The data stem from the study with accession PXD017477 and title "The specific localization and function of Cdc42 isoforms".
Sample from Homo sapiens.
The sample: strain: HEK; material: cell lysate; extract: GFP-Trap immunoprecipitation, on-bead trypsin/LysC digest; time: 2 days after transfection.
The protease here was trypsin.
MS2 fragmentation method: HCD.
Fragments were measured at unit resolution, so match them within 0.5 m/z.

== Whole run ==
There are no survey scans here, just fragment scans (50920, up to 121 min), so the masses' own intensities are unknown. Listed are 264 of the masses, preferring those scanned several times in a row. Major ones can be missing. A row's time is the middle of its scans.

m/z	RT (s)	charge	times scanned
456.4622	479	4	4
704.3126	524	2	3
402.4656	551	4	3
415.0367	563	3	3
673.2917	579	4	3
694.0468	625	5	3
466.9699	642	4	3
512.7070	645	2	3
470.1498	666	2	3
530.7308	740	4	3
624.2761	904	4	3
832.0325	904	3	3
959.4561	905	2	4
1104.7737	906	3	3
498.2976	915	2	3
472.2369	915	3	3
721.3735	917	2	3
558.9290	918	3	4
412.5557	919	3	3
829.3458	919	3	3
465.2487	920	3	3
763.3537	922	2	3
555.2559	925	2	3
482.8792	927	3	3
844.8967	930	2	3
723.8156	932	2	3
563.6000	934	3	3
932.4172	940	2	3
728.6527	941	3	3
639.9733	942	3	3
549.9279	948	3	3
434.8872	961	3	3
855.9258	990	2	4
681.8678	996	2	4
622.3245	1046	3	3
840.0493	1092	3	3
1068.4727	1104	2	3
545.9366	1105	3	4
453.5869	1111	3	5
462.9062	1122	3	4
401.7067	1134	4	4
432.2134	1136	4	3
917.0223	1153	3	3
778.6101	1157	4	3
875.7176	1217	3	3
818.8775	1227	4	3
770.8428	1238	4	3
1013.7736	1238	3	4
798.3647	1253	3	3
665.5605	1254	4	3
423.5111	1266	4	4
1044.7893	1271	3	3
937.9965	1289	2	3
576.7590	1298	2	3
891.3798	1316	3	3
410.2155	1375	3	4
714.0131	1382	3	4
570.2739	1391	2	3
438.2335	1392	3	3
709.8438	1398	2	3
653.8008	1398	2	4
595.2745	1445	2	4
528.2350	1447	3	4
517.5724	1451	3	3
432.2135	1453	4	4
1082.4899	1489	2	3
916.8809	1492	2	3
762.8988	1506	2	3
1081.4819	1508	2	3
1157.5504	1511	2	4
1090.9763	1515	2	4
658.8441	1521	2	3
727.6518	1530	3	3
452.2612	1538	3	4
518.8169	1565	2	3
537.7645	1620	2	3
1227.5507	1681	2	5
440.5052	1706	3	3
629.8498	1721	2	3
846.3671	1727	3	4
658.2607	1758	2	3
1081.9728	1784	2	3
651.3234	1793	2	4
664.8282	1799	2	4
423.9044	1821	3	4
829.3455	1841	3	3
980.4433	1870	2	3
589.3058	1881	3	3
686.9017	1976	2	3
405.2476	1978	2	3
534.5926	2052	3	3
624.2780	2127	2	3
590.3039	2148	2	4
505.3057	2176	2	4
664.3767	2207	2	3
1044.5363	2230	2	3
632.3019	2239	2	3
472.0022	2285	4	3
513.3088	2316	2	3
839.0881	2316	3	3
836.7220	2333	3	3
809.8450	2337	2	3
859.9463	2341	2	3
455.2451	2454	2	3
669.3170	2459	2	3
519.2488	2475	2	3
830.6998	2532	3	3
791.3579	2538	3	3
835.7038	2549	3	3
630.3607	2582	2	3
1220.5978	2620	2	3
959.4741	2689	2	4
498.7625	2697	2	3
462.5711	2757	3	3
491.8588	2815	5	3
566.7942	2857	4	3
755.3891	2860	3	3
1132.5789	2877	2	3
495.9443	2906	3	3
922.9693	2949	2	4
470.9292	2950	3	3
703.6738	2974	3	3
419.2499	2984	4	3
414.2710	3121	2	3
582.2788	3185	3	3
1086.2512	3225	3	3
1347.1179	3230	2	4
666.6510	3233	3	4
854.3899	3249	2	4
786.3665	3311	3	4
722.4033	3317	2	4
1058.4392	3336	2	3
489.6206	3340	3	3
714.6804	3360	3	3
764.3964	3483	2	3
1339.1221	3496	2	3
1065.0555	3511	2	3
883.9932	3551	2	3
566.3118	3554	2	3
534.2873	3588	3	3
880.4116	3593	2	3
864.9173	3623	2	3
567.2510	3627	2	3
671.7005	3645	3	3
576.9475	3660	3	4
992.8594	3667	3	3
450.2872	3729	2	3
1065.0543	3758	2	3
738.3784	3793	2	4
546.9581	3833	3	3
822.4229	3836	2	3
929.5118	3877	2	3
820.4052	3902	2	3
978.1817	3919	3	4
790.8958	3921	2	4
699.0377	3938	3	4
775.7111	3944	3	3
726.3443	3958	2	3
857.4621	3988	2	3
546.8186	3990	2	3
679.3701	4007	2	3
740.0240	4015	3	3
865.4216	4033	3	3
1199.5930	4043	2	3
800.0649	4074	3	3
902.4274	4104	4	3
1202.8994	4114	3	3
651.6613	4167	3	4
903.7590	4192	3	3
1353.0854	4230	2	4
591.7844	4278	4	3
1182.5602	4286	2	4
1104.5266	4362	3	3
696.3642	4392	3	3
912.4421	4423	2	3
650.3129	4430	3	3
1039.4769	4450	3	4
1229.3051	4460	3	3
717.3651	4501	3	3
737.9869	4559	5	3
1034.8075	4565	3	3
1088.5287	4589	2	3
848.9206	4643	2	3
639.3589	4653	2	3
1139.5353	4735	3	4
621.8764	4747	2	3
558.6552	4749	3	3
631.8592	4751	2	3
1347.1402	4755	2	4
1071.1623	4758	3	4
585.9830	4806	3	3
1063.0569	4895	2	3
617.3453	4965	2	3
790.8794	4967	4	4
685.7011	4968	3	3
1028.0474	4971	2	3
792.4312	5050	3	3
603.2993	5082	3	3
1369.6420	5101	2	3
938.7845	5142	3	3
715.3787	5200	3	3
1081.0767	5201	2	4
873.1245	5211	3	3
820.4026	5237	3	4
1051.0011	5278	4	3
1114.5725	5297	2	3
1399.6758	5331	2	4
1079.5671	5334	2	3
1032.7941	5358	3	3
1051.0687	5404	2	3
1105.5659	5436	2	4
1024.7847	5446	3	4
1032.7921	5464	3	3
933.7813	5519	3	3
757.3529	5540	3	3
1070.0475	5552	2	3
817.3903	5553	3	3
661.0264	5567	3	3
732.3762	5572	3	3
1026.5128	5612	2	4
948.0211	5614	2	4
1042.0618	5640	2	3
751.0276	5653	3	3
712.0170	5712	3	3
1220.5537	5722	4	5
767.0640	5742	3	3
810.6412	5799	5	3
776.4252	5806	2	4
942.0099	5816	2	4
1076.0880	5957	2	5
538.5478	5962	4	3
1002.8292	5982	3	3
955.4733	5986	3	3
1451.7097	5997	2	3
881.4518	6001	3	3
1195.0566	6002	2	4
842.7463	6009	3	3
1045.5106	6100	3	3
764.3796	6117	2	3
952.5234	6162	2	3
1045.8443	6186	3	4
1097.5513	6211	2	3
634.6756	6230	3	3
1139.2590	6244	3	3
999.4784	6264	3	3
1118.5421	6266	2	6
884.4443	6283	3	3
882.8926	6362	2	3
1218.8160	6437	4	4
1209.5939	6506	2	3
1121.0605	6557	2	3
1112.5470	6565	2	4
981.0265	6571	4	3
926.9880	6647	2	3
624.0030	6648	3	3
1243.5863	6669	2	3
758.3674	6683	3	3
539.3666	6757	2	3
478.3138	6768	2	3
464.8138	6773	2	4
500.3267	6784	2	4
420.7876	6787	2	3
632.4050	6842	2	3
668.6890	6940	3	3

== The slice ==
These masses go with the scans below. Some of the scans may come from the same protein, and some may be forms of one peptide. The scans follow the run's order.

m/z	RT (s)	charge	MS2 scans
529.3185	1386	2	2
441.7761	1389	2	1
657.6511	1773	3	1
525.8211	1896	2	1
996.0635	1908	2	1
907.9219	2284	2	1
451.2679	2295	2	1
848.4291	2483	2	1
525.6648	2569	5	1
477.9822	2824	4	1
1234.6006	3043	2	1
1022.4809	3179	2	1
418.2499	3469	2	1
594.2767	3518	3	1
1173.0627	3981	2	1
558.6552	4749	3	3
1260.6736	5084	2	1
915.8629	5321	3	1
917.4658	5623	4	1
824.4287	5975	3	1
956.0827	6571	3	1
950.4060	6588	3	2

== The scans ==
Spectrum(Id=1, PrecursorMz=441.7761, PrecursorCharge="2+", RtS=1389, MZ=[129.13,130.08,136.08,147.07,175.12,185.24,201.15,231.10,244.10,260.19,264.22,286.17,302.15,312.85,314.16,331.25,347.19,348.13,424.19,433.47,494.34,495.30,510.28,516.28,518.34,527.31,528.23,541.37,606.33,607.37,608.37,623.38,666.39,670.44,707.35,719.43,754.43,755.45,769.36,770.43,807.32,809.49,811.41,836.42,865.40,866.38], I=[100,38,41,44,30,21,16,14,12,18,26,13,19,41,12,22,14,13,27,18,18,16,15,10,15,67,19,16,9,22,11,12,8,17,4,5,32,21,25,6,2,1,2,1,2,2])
Candidate: KFIYALK [confident, 99%]
Peak assignments:
* 147.07 = y1
* 260.19 = y2
* 331.25 = y3
* 494.34 = y4
* 607.37 = y5
* 754.43 = y6
* 623.38 = b5
* 129.13 = y1-H2O
* 314.16 = y3-NH3
* 606.33 = b5-NH3
* 719.43 = b6-NH3
* 136.08 = Imm-Y
* 608.37 = y5 M+1

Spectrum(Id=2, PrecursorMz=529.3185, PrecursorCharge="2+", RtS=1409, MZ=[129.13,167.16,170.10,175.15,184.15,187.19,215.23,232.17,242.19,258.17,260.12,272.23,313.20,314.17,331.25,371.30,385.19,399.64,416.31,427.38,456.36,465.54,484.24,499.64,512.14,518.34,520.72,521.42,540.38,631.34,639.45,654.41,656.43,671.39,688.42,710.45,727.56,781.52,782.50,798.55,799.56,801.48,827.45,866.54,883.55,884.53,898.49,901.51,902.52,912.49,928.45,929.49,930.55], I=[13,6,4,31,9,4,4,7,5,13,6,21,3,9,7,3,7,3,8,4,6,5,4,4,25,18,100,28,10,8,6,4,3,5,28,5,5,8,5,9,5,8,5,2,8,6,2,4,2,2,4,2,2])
Candidate: QMAAVLLRR [confident, 99%]
Peak assignments:
* 175.15 = y1
* 656.43 = y5
* 798.55 = y7
* 260.12 = b2
* 883.55 = b8
* 427.38 = y3-NH3
* 540.38 = y4-NH3
* 639.45 = y5-NH3
* 781.52 = y7-NH3
* 912.49 = y8-NH3
* 242.19 = b2-H2O
* 314.17 = b3-NH3
* 385.19 = b4-NH3
* 484.24 = b5-NH3
* 866.54 = b8-NH3
* 232.17 = a2
* 520.72 = parent-H2O²⁺
* 782.50 = y7-NH3 M+1
* 799.56 = y7 M+1

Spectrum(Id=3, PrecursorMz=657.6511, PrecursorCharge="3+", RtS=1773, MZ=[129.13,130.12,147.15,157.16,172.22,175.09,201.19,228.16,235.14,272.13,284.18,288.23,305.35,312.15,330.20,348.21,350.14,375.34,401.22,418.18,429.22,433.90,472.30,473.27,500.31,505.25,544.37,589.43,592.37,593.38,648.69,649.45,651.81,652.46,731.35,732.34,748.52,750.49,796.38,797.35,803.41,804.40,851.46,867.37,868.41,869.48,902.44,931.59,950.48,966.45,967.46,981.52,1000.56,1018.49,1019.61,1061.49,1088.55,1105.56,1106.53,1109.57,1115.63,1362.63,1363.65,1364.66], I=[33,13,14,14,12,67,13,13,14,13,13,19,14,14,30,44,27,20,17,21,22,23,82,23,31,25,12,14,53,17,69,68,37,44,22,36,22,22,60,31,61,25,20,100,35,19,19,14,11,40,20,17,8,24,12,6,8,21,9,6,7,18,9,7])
Candidate: RMLVQCMQDQEHPSIR [probable, 90%]
Peak assignments:
* 175.09 = y1
* 375.34 = y3
* 472.30 = y4
* 305.35 = y5²⁺
* 433.90 = y7²⁺
* 981.52 = y8
* 1109.57 = y9
* 401.22 = b3
* 201.19 = b3²⁺
* 500.31 = b4
* 731.35 = b6
* 1105.56 = b9
* 1362.63 = b11
* 750.49 = b12²⁺
* 157.16 = y1-H2O
* 592.37 = y5-NH3
* 1088.55 = b9-NH3
* 544.37 = b9-H2O²⁺
* 129.13 = a1
* 288.23 = y2 or b2
* 651.81 = parent-H2O³⁺
* 473.27 = y4 M+1
* 593.38 = y5-NH3 M+1
* 1106.53 = b9 M+1
* 1363.65 = b11 M+1

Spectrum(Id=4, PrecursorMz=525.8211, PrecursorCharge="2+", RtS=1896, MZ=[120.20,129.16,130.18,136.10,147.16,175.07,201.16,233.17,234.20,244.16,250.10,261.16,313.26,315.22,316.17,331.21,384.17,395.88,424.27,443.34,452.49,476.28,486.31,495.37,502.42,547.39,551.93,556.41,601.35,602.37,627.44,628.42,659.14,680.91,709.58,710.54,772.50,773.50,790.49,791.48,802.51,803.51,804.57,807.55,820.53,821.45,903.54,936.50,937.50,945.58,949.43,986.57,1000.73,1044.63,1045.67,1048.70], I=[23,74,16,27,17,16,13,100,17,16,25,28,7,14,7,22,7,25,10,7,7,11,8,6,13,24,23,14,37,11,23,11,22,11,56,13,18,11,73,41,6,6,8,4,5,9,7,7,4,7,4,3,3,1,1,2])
Candidate: FIYALKAPK [confident, 99%]
Peak assignments:
* 147.16 = y1
* 244.16 = y2
* 315.22 = y3
* 443.34 = y4
* 556.41 = y5
* 627.44 = y6
* 790.49 = y7
* 395.88 = y7²⁺
* 903.54 = y8
* 452.49 = y8²⁺
* 261.16 = b2
* 424.27 = b3
* 495.37 = b4
* 807.55 = b7
* 129.16 = y1-H2O
* 772.50 = y7-H2O
* 233.17 = a2
* 136.10 = Imm-Y
* 628.42 = y6 M+1
* 791.48 = y7 M+1

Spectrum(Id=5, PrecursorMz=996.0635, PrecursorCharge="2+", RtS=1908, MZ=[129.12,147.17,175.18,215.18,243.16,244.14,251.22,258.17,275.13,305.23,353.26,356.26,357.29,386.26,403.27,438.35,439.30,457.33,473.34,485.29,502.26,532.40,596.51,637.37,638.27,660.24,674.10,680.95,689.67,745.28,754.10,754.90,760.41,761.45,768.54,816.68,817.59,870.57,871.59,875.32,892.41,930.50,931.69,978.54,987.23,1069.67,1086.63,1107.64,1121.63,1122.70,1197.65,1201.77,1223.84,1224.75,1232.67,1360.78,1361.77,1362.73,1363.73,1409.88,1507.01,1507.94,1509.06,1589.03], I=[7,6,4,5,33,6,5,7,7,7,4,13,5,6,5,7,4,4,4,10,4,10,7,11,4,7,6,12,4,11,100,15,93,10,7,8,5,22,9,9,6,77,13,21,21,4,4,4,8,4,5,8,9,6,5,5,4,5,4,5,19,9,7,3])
Candidate: IELEPPDKAKPLGTVQQK [confident, 99%]
Peak assignments:
* 147.17 = y1
* 275.13 = y2
* 403.27 = y3
* 502.26 = y4
* 870.57 = y8
* 1069.67 = y10
* 1197.65 = y11
* 1409.88 = y13
* 1507.01 = y14
* 754.10 = y14²⁺
* 875.32 = y16²⁺
* 243.16 = b2
* 356.26 = b3
* 485.29 = b4
* 1121.63 = b10
* 1589.03 = b15
* 129.12 = y1-H2O
* 258.17 = y2-NH3
* 386.26 = y3-NH3
* 930.50 = y17-H2O²⁺
* 1201.77 = b11-NH3
* 215.18 = a2
* 457.33 = a4
* 1360.78 = a13
* 987.23 = parent-H2O²⁺
* 871.59 = y8 M+1
* 1122.70 = b10 M+1
* 1507.94 = y14 M+1

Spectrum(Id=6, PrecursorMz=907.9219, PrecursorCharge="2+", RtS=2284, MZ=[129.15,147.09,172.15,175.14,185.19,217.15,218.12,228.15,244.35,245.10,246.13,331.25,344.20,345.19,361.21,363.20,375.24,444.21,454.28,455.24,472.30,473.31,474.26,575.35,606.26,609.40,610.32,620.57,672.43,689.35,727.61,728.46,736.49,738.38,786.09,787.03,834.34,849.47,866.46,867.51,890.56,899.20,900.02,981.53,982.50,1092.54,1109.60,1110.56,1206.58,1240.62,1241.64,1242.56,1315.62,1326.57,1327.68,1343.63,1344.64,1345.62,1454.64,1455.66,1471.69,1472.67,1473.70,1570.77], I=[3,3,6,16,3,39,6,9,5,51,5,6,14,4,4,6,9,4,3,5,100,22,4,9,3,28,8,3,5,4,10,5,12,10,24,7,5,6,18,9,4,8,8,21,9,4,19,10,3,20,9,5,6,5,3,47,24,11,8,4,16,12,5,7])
Compared with scan 3, this peptide measures about 156.10 Da lighter. The peaks in common include that scan's y1, y3, y8 and y9. Shifted by that mass: scan 3's b3 to 245.10 (b2 here), b4 to 344.20 (b3 here), b6 to 575.35 (b5 here), b11 to 1206.58 (b10 here).
Candidate: MLVQCMQDQEHPSIR [probable, 90%]
Peak assignments:
* 175.14 = y1
* 375.24 = y3
* 609.40 = y5
* 738.38 = y6
* 866.46 = y7
* 981.53 = y8
* 1109.60 = y9
* 1240.62 = y10
* 1343.63 = y11
* 1471.69 = y12
* 736.49 = y12²⁺
* 1570.77 = y13
* 786.09 = y13²⁺
* 245.10 = b2
* 344.20 = b3
* 575.35 = b5
* 834.34 = b7
* 1206.58 = b10
* 849.47 = y7-NH3
* 1092.54 = y9-NH3
* 1454.64 = y12-NH3
* 727.61 = y12-H2O²⁺
* 455.24 = b4-NH3
* 689.35 = b6-NH3
* 217.15 = a2
* 444.21 = a4
* 1315.62 = a11
* 472.30 = y4 or b4
* 899.20 = parent-H2O²⁺
* 610.32 = y5 M+1
* 867.51 = y7 M+1
* 982.50 = y8 M+1
* 1110.56 = y9 M+1
* 1241.64 = y10 M+1
* 1344.64 = y11 M+1
* 1455.66 = y12-NH3 M+1
* 1472.67 = y12 M+1

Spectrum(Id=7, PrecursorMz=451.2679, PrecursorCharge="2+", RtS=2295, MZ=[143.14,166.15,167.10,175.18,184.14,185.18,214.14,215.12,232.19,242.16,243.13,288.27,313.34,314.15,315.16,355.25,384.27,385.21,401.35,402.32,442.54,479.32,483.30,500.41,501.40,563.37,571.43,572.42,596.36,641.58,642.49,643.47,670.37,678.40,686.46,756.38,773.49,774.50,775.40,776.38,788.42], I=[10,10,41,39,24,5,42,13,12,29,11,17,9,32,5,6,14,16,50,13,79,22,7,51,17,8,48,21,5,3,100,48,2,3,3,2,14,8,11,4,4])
Relative to scan 2, the neutral mass is about 156.10 Da lighter. Recurring here: scan 2's y1. Shifted by that mass: that scan's y5 to 500.41 (y4 here), y7 to 642.49 (y6 here).
Candidate: QMAAVLLR [confident, 99%]
Peak assignments:
* 175.18 = y1
* 288.27 = y2
* 401.35 = y3
* 500.41 = y4
* 571.43 = y5
* 642.49 = y6
* 773.49 = y7
* 242.16 = b2-H2O
* 314.15 = b3-NH3
* 385.21 = b4-NH3
* 596.36 = b6-H2O
* 232.19 = a2
* 384.27 = y3-NH3 or b4-H2O
* 442.54 = parent-H2O²⁺
* 501.40 = y4 M+1
* 572.42 = y5 M+1
* 643.47 = y6 M+1
* 774.50 = y7 M+1

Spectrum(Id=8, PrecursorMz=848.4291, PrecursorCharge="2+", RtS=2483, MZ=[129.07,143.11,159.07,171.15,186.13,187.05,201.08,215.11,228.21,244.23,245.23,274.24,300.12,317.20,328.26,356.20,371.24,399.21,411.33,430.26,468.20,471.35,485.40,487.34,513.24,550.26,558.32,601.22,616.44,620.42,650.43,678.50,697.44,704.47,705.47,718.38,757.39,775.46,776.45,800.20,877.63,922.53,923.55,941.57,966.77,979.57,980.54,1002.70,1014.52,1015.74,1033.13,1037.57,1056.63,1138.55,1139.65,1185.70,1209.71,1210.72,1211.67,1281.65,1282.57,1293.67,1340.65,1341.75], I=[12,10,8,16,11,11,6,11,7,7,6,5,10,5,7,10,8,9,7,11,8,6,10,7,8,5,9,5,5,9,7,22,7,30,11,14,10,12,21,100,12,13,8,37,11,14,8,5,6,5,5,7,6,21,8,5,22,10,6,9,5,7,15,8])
Candidate: AVGQMATDFAPGFQKK [confident, 99%]
Peak assignments:
* 550.26 = y4
* 704.47 = y6
* 775.46 = y7
* 922.53 = y8
* 1037.57 = y9
* 1138.55 = y10
* 1209.71 = y11
* 1340.65 = y12
* 171.15 = b2
* 228.21 = b3
* 356.20 = b4
* 487.34 = b5
* 558.32 = b6
* 1293.67 = b13
* 129.07 = y1-H2O
* 143.11 = a2
* 328.26 = a4
* 757.39 = b8-NH3 or y7-H2O
* 705.47 = y6 M+1
* 923.55 = y8 M+1
* 1139.65 = y10 M+1
* 1210.72 = y11 M+1
* 1341.75 = y12 M+1

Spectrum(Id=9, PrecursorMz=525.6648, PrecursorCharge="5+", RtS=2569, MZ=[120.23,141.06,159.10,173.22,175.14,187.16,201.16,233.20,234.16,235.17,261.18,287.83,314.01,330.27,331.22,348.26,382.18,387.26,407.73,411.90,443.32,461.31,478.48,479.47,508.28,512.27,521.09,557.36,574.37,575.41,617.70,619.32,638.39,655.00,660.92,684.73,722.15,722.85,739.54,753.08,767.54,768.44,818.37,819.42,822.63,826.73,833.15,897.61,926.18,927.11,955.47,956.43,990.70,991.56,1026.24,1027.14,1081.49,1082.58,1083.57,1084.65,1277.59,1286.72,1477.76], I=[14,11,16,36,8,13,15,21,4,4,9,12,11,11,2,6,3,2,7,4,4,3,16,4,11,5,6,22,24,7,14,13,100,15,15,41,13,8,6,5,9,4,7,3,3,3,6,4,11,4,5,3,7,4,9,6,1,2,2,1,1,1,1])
Candidate: IFSIIAEGEMHEAIKHEDPCAKR [probable, 90%]
Peak assignments:
* 175.14 = y1
* 818.37 = y7
* 955.47 = y8
* 478.48 = y8²⁺
* 1083.57 = y9
* 767.54 = y13²⁺
* 512.27 = y13³⁺
* 833.15 = y14²⁺
* 897.61 = y15²⁺
* 926.18 = y16²⁺
* 617.70 = y16³⁺
* 990.70 = y17²⁺
* 660.92 = y17³⁺
* 722.15 = y19³⁺
* 261.18 = b2
* 348.26 = b3
* 461.31 = b4
* 330.27 = b3-H2O
* 443.32 = b4-H2O
* 233.20 = a2
* 287.83 = y5²⁺ or b5²⁺
* 574.37 = y5 or b5
* 655.00 = y17-H2O³⁺ or y17-NH3³⁺
* 684.73 = y18³⁺ or b18³⁺
* 1026.24 = y18²⁺ or b18²⁺
* 120.23 = Imm-F
* 819.42 = y7 M+1
* 956.43 = y8 M+1
* 1084.65 = y9 M+1

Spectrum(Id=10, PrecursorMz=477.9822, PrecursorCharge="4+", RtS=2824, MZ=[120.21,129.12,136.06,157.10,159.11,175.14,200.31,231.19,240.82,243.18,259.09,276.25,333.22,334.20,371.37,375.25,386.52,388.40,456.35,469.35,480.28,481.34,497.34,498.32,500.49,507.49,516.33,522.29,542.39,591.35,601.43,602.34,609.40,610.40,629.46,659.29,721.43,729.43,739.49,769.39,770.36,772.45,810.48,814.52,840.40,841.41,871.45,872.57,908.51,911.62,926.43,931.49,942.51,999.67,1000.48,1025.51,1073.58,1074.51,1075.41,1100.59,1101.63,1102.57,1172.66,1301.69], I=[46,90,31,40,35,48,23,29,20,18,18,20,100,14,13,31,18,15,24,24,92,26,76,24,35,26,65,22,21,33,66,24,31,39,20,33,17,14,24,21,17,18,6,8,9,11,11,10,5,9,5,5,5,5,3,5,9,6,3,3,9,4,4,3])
Candidate: KFMADCPHTIGVEFGTR [probable, 90%]
Peak assignments:
* 175.14 = y1
* 333.22 = y3
* 480.28 = y4
* 240.82 = y4²⁺
* 609.40 = y5
* 659.29 = y12²⁺
* 516.33 = b9²⁺
* 601.43 = b11²⁺
* 157.10 = y1-H2O
* 507.49 = b9-H2O²⁺
* 259.09 = b2-NH3 or y2-NH3
* 276.25 = y2 or b2
* 120.21 = Imm-F
* 481.34 = y4 M+1

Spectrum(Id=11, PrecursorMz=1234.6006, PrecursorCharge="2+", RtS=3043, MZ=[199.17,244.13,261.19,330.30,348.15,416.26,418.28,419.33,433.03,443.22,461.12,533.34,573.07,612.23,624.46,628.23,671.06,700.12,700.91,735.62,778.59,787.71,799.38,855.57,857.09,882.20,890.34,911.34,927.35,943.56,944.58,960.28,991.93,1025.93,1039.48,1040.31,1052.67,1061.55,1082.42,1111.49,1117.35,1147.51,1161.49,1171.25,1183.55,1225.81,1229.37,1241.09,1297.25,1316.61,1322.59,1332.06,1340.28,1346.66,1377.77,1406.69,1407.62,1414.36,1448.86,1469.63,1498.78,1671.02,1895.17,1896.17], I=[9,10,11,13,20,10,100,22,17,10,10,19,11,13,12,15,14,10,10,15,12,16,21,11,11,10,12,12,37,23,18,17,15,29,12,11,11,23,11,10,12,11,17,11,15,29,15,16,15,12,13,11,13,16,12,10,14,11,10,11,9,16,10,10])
Against scan 9, this peptide measures about 156.10 Da lighter. Shared peaks include scan 9's b2, b3 and b4. Shifted by that mass: scan 9's y8 to 799.38 (y7 here), y9 to 927.35 (y8 here).
Candidate: IFSIIAEGEMHEAIKHEDPCAK [probable, 90%]
Peak assignments:
* 418.28 = y4
* 533.34 = y5
* 799.38 = y7
* 927.35 = y8
* 1111.49 = y10
* 1377.77 = y12
* 261.19 = b2
* 348.15 = b3
* 461.12 = b4
* 330.30 = b3-H2O
* 443.22 = b4-H2O
* 1225.81 = parent-H2O²⁺
* 419.33 = y4 M+1

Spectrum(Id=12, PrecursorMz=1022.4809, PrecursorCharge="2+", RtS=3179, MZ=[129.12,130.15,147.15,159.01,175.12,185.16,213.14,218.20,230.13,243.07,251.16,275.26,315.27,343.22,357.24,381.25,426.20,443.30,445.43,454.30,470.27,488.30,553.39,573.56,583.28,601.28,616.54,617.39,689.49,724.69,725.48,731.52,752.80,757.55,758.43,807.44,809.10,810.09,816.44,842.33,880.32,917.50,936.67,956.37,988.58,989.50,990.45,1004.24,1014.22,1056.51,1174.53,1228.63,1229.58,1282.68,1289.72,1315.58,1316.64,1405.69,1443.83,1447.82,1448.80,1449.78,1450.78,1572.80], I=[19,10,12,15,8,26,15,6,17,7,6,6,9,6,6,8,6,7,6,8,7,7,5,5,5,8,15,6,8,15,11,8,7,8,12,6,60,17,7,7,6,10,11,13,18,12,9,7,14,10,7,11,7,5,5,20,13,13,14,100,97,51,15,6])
Candidate: unknown

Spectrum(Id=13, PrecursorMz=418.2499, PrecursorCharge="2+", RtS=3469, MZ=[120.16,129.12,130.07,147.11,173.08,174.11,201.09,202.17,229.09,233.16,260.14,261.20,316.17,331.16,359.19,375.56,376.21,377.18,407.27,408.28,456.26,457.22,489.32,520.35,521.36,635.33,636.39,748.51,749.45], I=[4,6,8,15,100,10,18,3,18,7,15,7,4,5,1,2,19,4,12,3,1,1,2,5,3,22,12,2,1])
Candidate: SLDIFIK [confident, 99%]
Peak assignments:
* 147.11 = y1
* 260.14 = y2
* 407.27 = y3
* 520.35 = y4
* 635.33 = y5
* 201.09 = b2
* 316.17 = b3
* 129.12 = y1-H2O
* 130.07 = y1-NH3
* 173.08 = a2
* 120.16 = Imm-F
* 408.28 = y3 M+1

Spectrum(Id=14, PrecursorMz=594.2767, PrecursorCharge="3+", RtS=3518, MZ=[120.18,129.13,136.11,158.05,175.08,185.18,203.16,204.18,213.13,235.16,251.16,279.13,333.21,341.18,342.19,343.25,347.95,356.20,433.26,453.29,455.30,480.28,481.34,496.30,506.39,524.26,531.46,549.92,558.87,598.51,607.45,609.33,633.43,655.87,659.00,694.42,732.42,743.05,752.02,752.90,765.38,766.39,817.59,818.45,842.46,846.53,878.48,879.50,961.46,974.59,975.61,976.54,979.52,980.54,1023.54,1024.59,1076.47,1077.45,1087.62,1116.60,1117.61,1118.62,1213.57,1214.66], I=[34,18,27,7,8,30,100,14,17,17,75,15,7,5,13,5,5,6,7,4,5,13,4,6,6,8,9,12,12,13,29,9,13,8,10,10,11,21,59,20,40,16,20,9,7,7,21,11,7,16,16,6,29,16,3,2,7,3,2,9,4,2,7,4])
Compared with scan 10, this peptide measures about 128.09 Da lighter. Recurring here: that scan's y1, y3, y4, y5 and y12²⁺.
Candidate: FMADCPHTIGVEFGTR [probable, 90%]
Peak assignments:
* 175.08 = y1
* 333.21 = y3
* 480.28 = y4
* 609.33 = y5
* 765.38 = y7
* 878.48 = y8
* 979.52 = y9
* 1116.60 = y10
* 558.87 = y10²⁺
* 1213.57 = y11
* 607.45 = y11²⁺
* 659.00 = y12²⁺
* 752.02 = y14²⁺
* 817.59 = y15²⁺
* 279.13 = b2
* 961.46 = y9-H2O
* 549.92 = y10-H2O²⁺
* 598.51 = y11-H2O²⁺
* 743.05 = y14-H2O²⁺
* 251.16 = a2
* 120.18 = Imm-F
* 766.39 = y7 M+1
* 879.50 = y8 M+1
* 980.54 = y9 M+1
* 1117.61 = y10 M+1
* 1214.66 = y11 M+1

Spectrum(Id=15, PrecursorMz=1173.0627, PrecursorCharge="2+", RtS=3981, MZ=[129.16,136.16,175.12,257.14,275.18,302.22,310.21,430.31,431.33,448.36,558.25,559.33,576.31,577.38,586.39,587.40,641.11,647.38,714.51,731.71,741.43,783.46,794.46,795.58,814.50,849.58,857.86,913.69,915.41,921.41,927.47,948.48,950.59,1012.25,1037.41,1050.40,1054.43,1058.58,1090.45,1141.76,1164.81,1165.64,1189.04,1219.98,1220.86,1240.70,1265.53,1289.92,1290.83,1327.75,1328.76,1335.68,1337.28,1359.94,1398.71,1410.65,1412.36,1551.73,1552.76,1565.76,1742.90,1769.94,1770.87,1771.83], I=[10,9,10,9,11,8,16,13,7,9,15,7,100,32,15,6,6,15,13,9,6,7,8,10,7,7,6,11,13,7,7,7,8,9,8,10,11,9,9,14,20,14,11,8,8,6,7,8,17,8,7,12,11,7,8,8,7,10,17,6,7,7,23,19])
Candidate: VRYAACNAVGQMATDFAPGFQK [probable, 90%]
Peak assignments:
* 275.18 = y2
* 576.31 = y5
* 647.38 = y6
* 794.46 = y7
* 849.58 = b8
* 948.48 = b9
* 1335.68 = b13
* 1551.73 = b15
* 1769.94 = b17
* 129.16 = y1-H2O
* 257.14 = y2-H2O
* 136.16 = Imm-Y
* 577.38 = y5 M+1

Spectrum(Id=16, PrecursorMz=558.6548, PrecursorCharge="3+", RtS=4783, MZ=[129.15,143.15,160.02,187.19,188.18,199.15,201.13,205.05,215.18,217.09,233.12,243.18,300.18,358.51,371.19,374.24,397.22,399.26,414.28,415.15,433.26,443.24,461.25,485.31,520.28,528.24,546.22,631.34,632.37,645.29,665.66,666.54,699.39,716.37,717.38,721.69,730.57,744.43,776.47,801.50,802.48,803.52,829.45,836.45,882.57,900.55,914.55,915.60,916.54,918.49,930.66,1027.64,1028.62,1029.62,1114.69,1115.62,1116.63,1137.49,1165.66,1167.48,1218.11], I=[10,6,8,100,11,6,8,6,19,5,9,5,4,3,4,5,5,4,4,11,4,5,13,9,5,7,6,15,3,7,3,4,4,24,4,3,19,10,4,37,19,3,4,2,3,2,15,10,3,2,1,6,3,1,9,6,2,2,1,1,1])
Candidate: TIECISLIGLAVGKEK [probable, 90%]
Peak assignments:
* 461.25 = y4
* 631.34 = y6
* 744.43 = y7
* 801.50 = y8
* 914.55 = y9
* 1027.64 = y10
* 730.57 = y14²⁺
* 215.18 = b2
* 129.15 = y1-H2O
* 443.24 = y4-H2O
* 187.19 = a2
* 1114.69 = y11 or b11
* 632.37 = y6 M+1
* 802.48 = y8 M+1
* 915.60 = y9 M+1
* 1028.62 = y10 M+1

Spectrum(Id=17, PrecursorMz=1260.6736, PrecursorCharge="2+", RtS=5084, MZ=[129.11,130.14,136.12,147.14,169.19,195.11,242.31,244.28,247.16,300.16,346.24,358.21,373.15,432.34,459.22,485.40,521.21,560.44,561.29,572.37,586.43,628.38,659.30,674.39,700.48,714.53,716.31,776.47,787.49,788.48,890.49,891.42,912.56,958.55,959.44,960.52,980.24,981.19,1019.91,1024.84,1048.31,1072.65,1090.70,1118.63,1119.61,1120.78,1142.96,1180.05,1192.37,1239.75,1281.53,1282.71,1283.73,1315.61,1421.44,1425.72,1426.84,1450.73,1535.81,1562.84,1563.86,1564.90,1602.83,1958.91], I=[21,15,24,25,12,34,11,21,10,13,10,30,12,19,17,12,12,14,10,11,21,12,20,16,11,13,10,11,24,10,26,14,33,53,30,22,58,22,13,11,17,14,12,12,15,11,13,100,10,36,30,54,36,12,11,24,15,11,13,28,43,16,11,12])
Candidate: RLLSSAFDEVYPALPSDVQTAIK [confident, 99%]
Peak assignments:
* 147.14 = y1
* 432.34 = y4
* 560.44 = y5
* 659.30 = y6
* 958.55 = y9
* 1239.75 = y12
* 628.38 = b6
* 890.49 = b8
* 1118.63 = b10
* 1281.53 = b11
* 1562.84 = b14
* 242.31 = a2
* 1090.70 = a10
* 129.11 = a1 or y1-H2O
* 136.12 = Imm-Y
* 891.42 = b8 M+1
* 959.44 = y9 M+1

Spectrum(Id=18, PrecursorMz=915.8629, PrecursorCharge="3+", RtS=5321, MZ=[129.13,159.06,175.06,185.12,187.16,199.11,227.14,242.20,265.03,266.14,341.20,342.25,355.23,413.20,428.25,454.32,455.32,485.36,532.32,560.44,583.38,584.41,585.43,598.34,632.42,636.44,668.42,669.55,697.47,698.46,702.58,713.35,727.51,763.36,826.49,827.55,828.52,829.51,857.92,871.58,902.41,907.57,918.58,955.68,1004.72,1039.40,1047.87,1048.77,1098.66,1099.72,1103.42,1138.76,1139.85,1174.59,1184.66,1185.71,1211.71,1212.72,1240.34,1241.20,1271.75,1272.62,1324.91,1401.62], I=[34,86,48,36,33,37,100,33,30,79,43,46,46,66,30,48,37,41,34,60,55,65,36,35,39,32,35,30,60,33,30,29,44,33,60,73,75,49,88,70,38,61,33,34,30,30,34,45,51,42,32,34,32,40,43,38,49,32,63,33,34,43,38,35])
Candidate: HQLASISSPVVTSLLINLGSPVKEVR at M+1 [probable, 90%]
Peak assignments:
* 175.06 = y1
* 727.51 = y6
* 871.58 = y8
* 1098.66 = y10
* 1211.71 = y11
* 1324.91 = y12
* 763.36 = y14²⁺
* 1004.72 = y19²⁺
* 1240.34 = y24²⁺
* 266.14 = b2
* 560.44 = b11²⁺
* 1099.72 = y10 M+1
* 1212.72 = y11 M+1

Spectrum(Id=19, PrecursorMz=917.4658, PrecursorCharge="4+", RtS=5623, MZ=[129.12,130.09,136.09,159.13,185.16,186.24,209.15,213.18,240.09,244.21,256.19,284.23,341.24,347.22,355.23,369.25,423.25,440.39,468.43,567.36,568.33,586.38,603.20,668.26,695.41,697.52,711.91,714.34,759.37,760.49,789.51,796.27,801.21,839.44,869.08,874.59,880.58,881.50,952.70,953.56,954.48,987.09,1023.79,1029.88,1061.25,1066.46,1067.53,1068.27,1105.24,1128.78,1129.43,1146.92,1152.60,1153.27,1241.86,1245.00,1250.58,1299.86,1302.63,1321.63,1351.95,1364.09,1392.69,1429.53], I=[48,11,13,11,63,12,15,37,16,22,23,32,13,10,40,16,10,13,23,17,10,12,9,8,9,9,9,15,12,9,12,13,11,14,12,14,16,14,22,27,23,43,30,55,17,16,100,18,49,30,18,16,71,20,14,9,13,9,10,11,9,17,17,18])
Candidate: VIAALLQTMEDQGNQRVQAHAAAALINFTEDCPK [probable, 90%]
Peak assignments:
* 244.21 = y2
* 347.22 = y3
* 839.44 = y7
* 1066.46 = y9
* 1250.58 = y11
* 1321.63 = y12
* 1392.69 = y13
* 1241.86 = y23²⁺
* 1364.09 = y25²⁺
* 1429.53 = y26²⁺
* 987.09 = y27³⁺
* 1029.88 = y28³⁺
* 1067.53 = y29³⁺
* 1105.24 = y30³⁺
* 1128.78 = y31³⁺
* 1152.60 = y32³⁺
* 213.18 = b2
* 284.23 = b3
* 355.23 = b4
* 468.43 = b5
* 759.37 = b21³⁺
* 1245.00 = b24²⁺
* 129.12 = y1-H2O
* 185.16 = a2
* 256.19 = a3
* 440.39 = a5
* 953.56 = y8 or y26³⁺

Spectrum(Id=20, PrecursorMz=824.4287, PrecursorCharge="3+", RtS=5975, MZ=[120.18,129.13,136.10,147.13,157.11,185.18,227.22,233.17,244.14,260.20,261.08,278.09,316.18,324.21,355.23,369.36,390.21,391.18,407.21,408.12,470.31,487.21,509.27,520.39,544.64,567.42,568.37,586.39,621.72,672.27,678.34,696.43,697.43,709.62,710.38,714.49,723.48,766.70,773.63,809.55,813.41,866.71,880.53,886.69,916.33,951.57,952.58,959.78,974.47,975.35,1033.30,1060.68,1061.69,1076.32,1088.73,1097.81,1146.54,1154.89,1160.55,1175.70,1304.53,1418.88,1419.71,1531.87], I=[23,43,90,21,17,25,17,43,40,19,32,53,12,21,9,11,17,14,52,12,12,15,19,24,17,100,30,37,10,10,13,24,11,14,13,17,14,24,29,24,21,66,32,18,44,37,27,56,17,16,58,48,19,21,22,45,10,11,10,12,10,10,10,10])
Relative to scan 13, this peptide measures about 1635.78 Da heavier. The peaks in common include scan 13's y1, y2 and y4.
Candidate: YNEFSVSLLNEDPKSLDIFIK [confident, 99%]
Peak assignments:
* 147.13 = y1
* 260.20 = y2
* 520.39 = y4
* 1060.68 = y9
* 1175.70 = y10
* 1418.88 = y12
* 1531.87 = y13
* 766.70 = y13²⁺
* 866.71 = y15²⁺
* 916.33 = y16²⁺
* 959.78 = y17²⁺
* 1097.81 = y19²⁺
* 1154.89 = y20²⁺
* 278.09 = b2
* 129.13 = y1-H2O
* 1088.73 = y19-H2O²⁺
* 261.08 = b2-NH3 or y4²⁺
* 390.21 = b3-NH3 or y3-NH3
* 407.21 = b3 or y3
* 1033.30 = y18²⁺ or b18²⁺
* 120.18 = Imm-F
* 136.10 = Imm-Y
* 1061.69 = y9 M+1
* 1419.71 = y12 M+1

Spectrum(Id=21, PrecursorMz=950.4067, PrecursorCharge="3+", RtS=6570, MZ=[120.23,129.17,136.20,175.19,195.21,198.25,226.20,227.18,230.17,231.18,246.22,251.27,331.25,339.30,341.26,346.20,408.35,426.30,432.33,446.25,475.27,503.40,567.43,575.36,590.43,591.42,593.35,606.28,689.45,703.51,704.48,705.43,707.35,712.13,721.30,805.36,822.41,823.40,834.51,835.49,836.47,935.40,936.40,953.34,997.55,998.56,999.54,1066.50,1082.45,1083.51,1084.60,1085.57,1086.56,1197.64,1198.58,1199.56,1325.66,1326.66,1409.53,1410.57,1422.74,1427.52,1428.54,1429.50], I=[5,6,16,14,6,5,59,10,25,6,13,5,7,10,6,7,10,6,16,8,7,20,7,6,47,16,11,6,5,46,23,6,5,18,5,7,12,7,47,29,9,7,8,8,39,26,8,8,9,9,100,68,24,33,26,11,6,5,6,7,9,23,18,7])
Candidate: TQTDFNDMEDDDPQISYMISAWAR [confident, 99%]
Peak assignments:
* 175.19 = y1
* 246.22 = y2
* 432.33 = y3
* 503.40 = y4
* 590.43 = y5
* 703.51 = y6
* 834.51 = y7
* 997.55 = y8
* 1084.60 = y9
* 1197.64 = y10
* 1325.66 = y11
* 1422.74 = y12
* 712.13 = y12²⁺
* 230.17 = b2
* 331.25 = b3
* 446.25 = b4
* 593.35 = b5
* 707.35 = b6
* 822.41 = b7
* 953.34 = b8
* 1082.45 = b9
* 1427.52 = b12
* 1066.50 = y9-H2O
* 575.36 = b5-H2O
* 689.45 = b6-H2O
* 805.36 = b7-NH3
* 935.40 = b8-H2O
* 936.40 = b8-NH3
* 1409.53 = b12-H2O
* 1410.57 = b12-NH3
* 120.23 = Imm-F
* 136.20 = Imm-Y
* 591.42 = y5 M+1
* 704.48 = y6 M+1
* 823.40 = b7 M+1
* 835.49 = y7 M+1
* 998.56 = y8 M+1
* 1085.57 = y9 M+1
* 1198.58 = y10 M+1
* 1326.66 = y11 M+1
* 1428.54 = b12 M+1

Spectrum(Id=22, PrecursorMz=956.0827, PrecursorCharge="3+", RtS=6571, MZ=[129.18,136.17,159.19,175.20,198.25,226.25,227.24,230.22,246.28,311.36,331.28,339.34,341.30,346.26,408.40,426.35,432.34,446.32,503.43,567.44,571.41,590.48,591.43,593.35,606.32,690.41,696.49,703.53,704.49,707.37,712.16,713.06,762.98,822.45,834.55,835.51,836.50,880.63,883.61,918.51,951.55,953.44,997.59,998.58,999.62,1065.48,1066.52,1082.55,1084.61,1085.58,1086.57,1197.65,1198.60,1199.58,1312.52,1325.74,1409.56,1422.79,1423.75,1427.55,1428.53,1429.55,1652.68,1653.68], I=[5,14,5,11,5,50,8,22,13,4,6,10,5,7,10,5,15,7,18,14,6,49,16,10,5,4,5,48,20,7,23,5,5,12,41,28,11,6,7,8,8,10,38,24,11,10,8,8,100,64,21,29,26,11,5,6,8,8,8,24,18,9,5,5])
Candidate: TQTDFNDM[+15.9949]EDDDPQISYMISAWAR at M+1 [probable, 90%]
Peak assignments:
* 175.20 = y1
* 246.28 = y2
* 432.34 = y3
* 503.43 = y4
* 590.48 = y5
* 703.53 = y6
* 834.55 = y7
* 997.59 = y8
* 1084.61 = y9
* 1197.65 = y10
* 1325.74 = y11
* 1422.79 = y12
* 712.16 = y12²⁺
* 230.22 = b2
* 331.28 = b3
* 446.32 = b4
* 593.35 = b5
* 707.37 = b6
* 822.45 = b7
* 690.41 = b6-NH3
* 951.55 = b8-H2O
* 136.17 = Imm-Y
* 159.19 = Imm-W
* 591.43 = y5 M+1
* 704.49 = y6 M+1
* 835.51 = y7 M+1
* 998.58 = y8 M+1
* 1085.58 = y9 M+1
* 1198.60 = y10 M+1
* 1423.75 = y12 M+1

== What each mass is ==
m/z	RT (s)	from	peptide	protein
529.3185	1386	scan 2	QMAAVLLRR	IPO5
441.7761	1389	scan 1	KFIYALK	HEATR1
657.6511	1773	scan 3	RMLVQCMQDQEHPSIR	IPO5
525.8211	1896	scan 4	FIYALKAPK	HEATR1
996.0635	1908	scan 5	IELEPPDKAKPLGTVQQK	HEATR1
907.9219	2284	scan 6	MLVQCMQDQEHPSIR	IPO5
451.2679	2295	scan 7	QMAAVLLR	IPO5
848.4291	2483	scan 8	AVGQMATDFAPGFQKK	IPO5
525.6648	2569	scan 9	IFSIIAEGEMHEAIKHEDPCAKR	IPO5
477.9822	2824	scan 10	KFMADCPHTIGVEFGTR	RAB14
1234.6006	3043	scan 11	IFSIIAEGEMHEAIKHEDPCAK	IPO5
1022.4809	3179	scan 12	not assigned	-
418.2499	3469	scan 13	SLDIFIK	HEATR1
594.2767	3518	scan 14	FMADCPHTIGVEFGTR	RAB14
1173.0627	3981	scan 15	VRYAACNAVGQMATDFAPGFQK	IPO5
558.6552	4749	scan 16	TIECISLIGLAVGKEK	IPO5
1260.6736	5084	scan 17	RLLSSAFDEVYPALPSDVQTAIK	IPO5
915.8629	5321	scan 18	HQLASISSPVVTSLLINLGSPVKEVR at M+1	HEATR1
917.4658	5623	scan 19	VIAALLQTMEDQGNQRVQAHAAAALINFTEDCPK	IPO5
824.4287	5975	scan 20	YNEFSVSLLNEDPKSLDIFIK	HEATR1
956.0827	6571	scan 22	TQTDFNDM[+15.9949]EDDDPQISYMISAWAR at M+1	IPO5
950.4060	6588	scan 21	TQTDFNDMEDDDPQISYMISAWAR	IPO5

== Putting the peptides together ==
- Scans 1, 4, 5, 13, 18 and 20: 6 peptides of HEAT repeat-containing protein 1 (HEATR1, Q9H583). These scans cover residues 795-804, 910-935, 1067-1087 and 1163-1180 of its 2144 residues.
- Scans 2, 3, 6, 7, 8, 9, 11, 15, 16, 17, 19, 21 and 22: 12 peptides of Importin-5 (IPO5, O00410). These scans cover residues 60-90, 175-190, 415-437, 442-475, 557-572, 587-610 and 1038-1060 of its 1097 residues.
- Scans 10 and 14: 2 peptides of Ras-related protein Rab-14 (RAB14, P61106). These scans cover residues 35-51 of its 215 residues.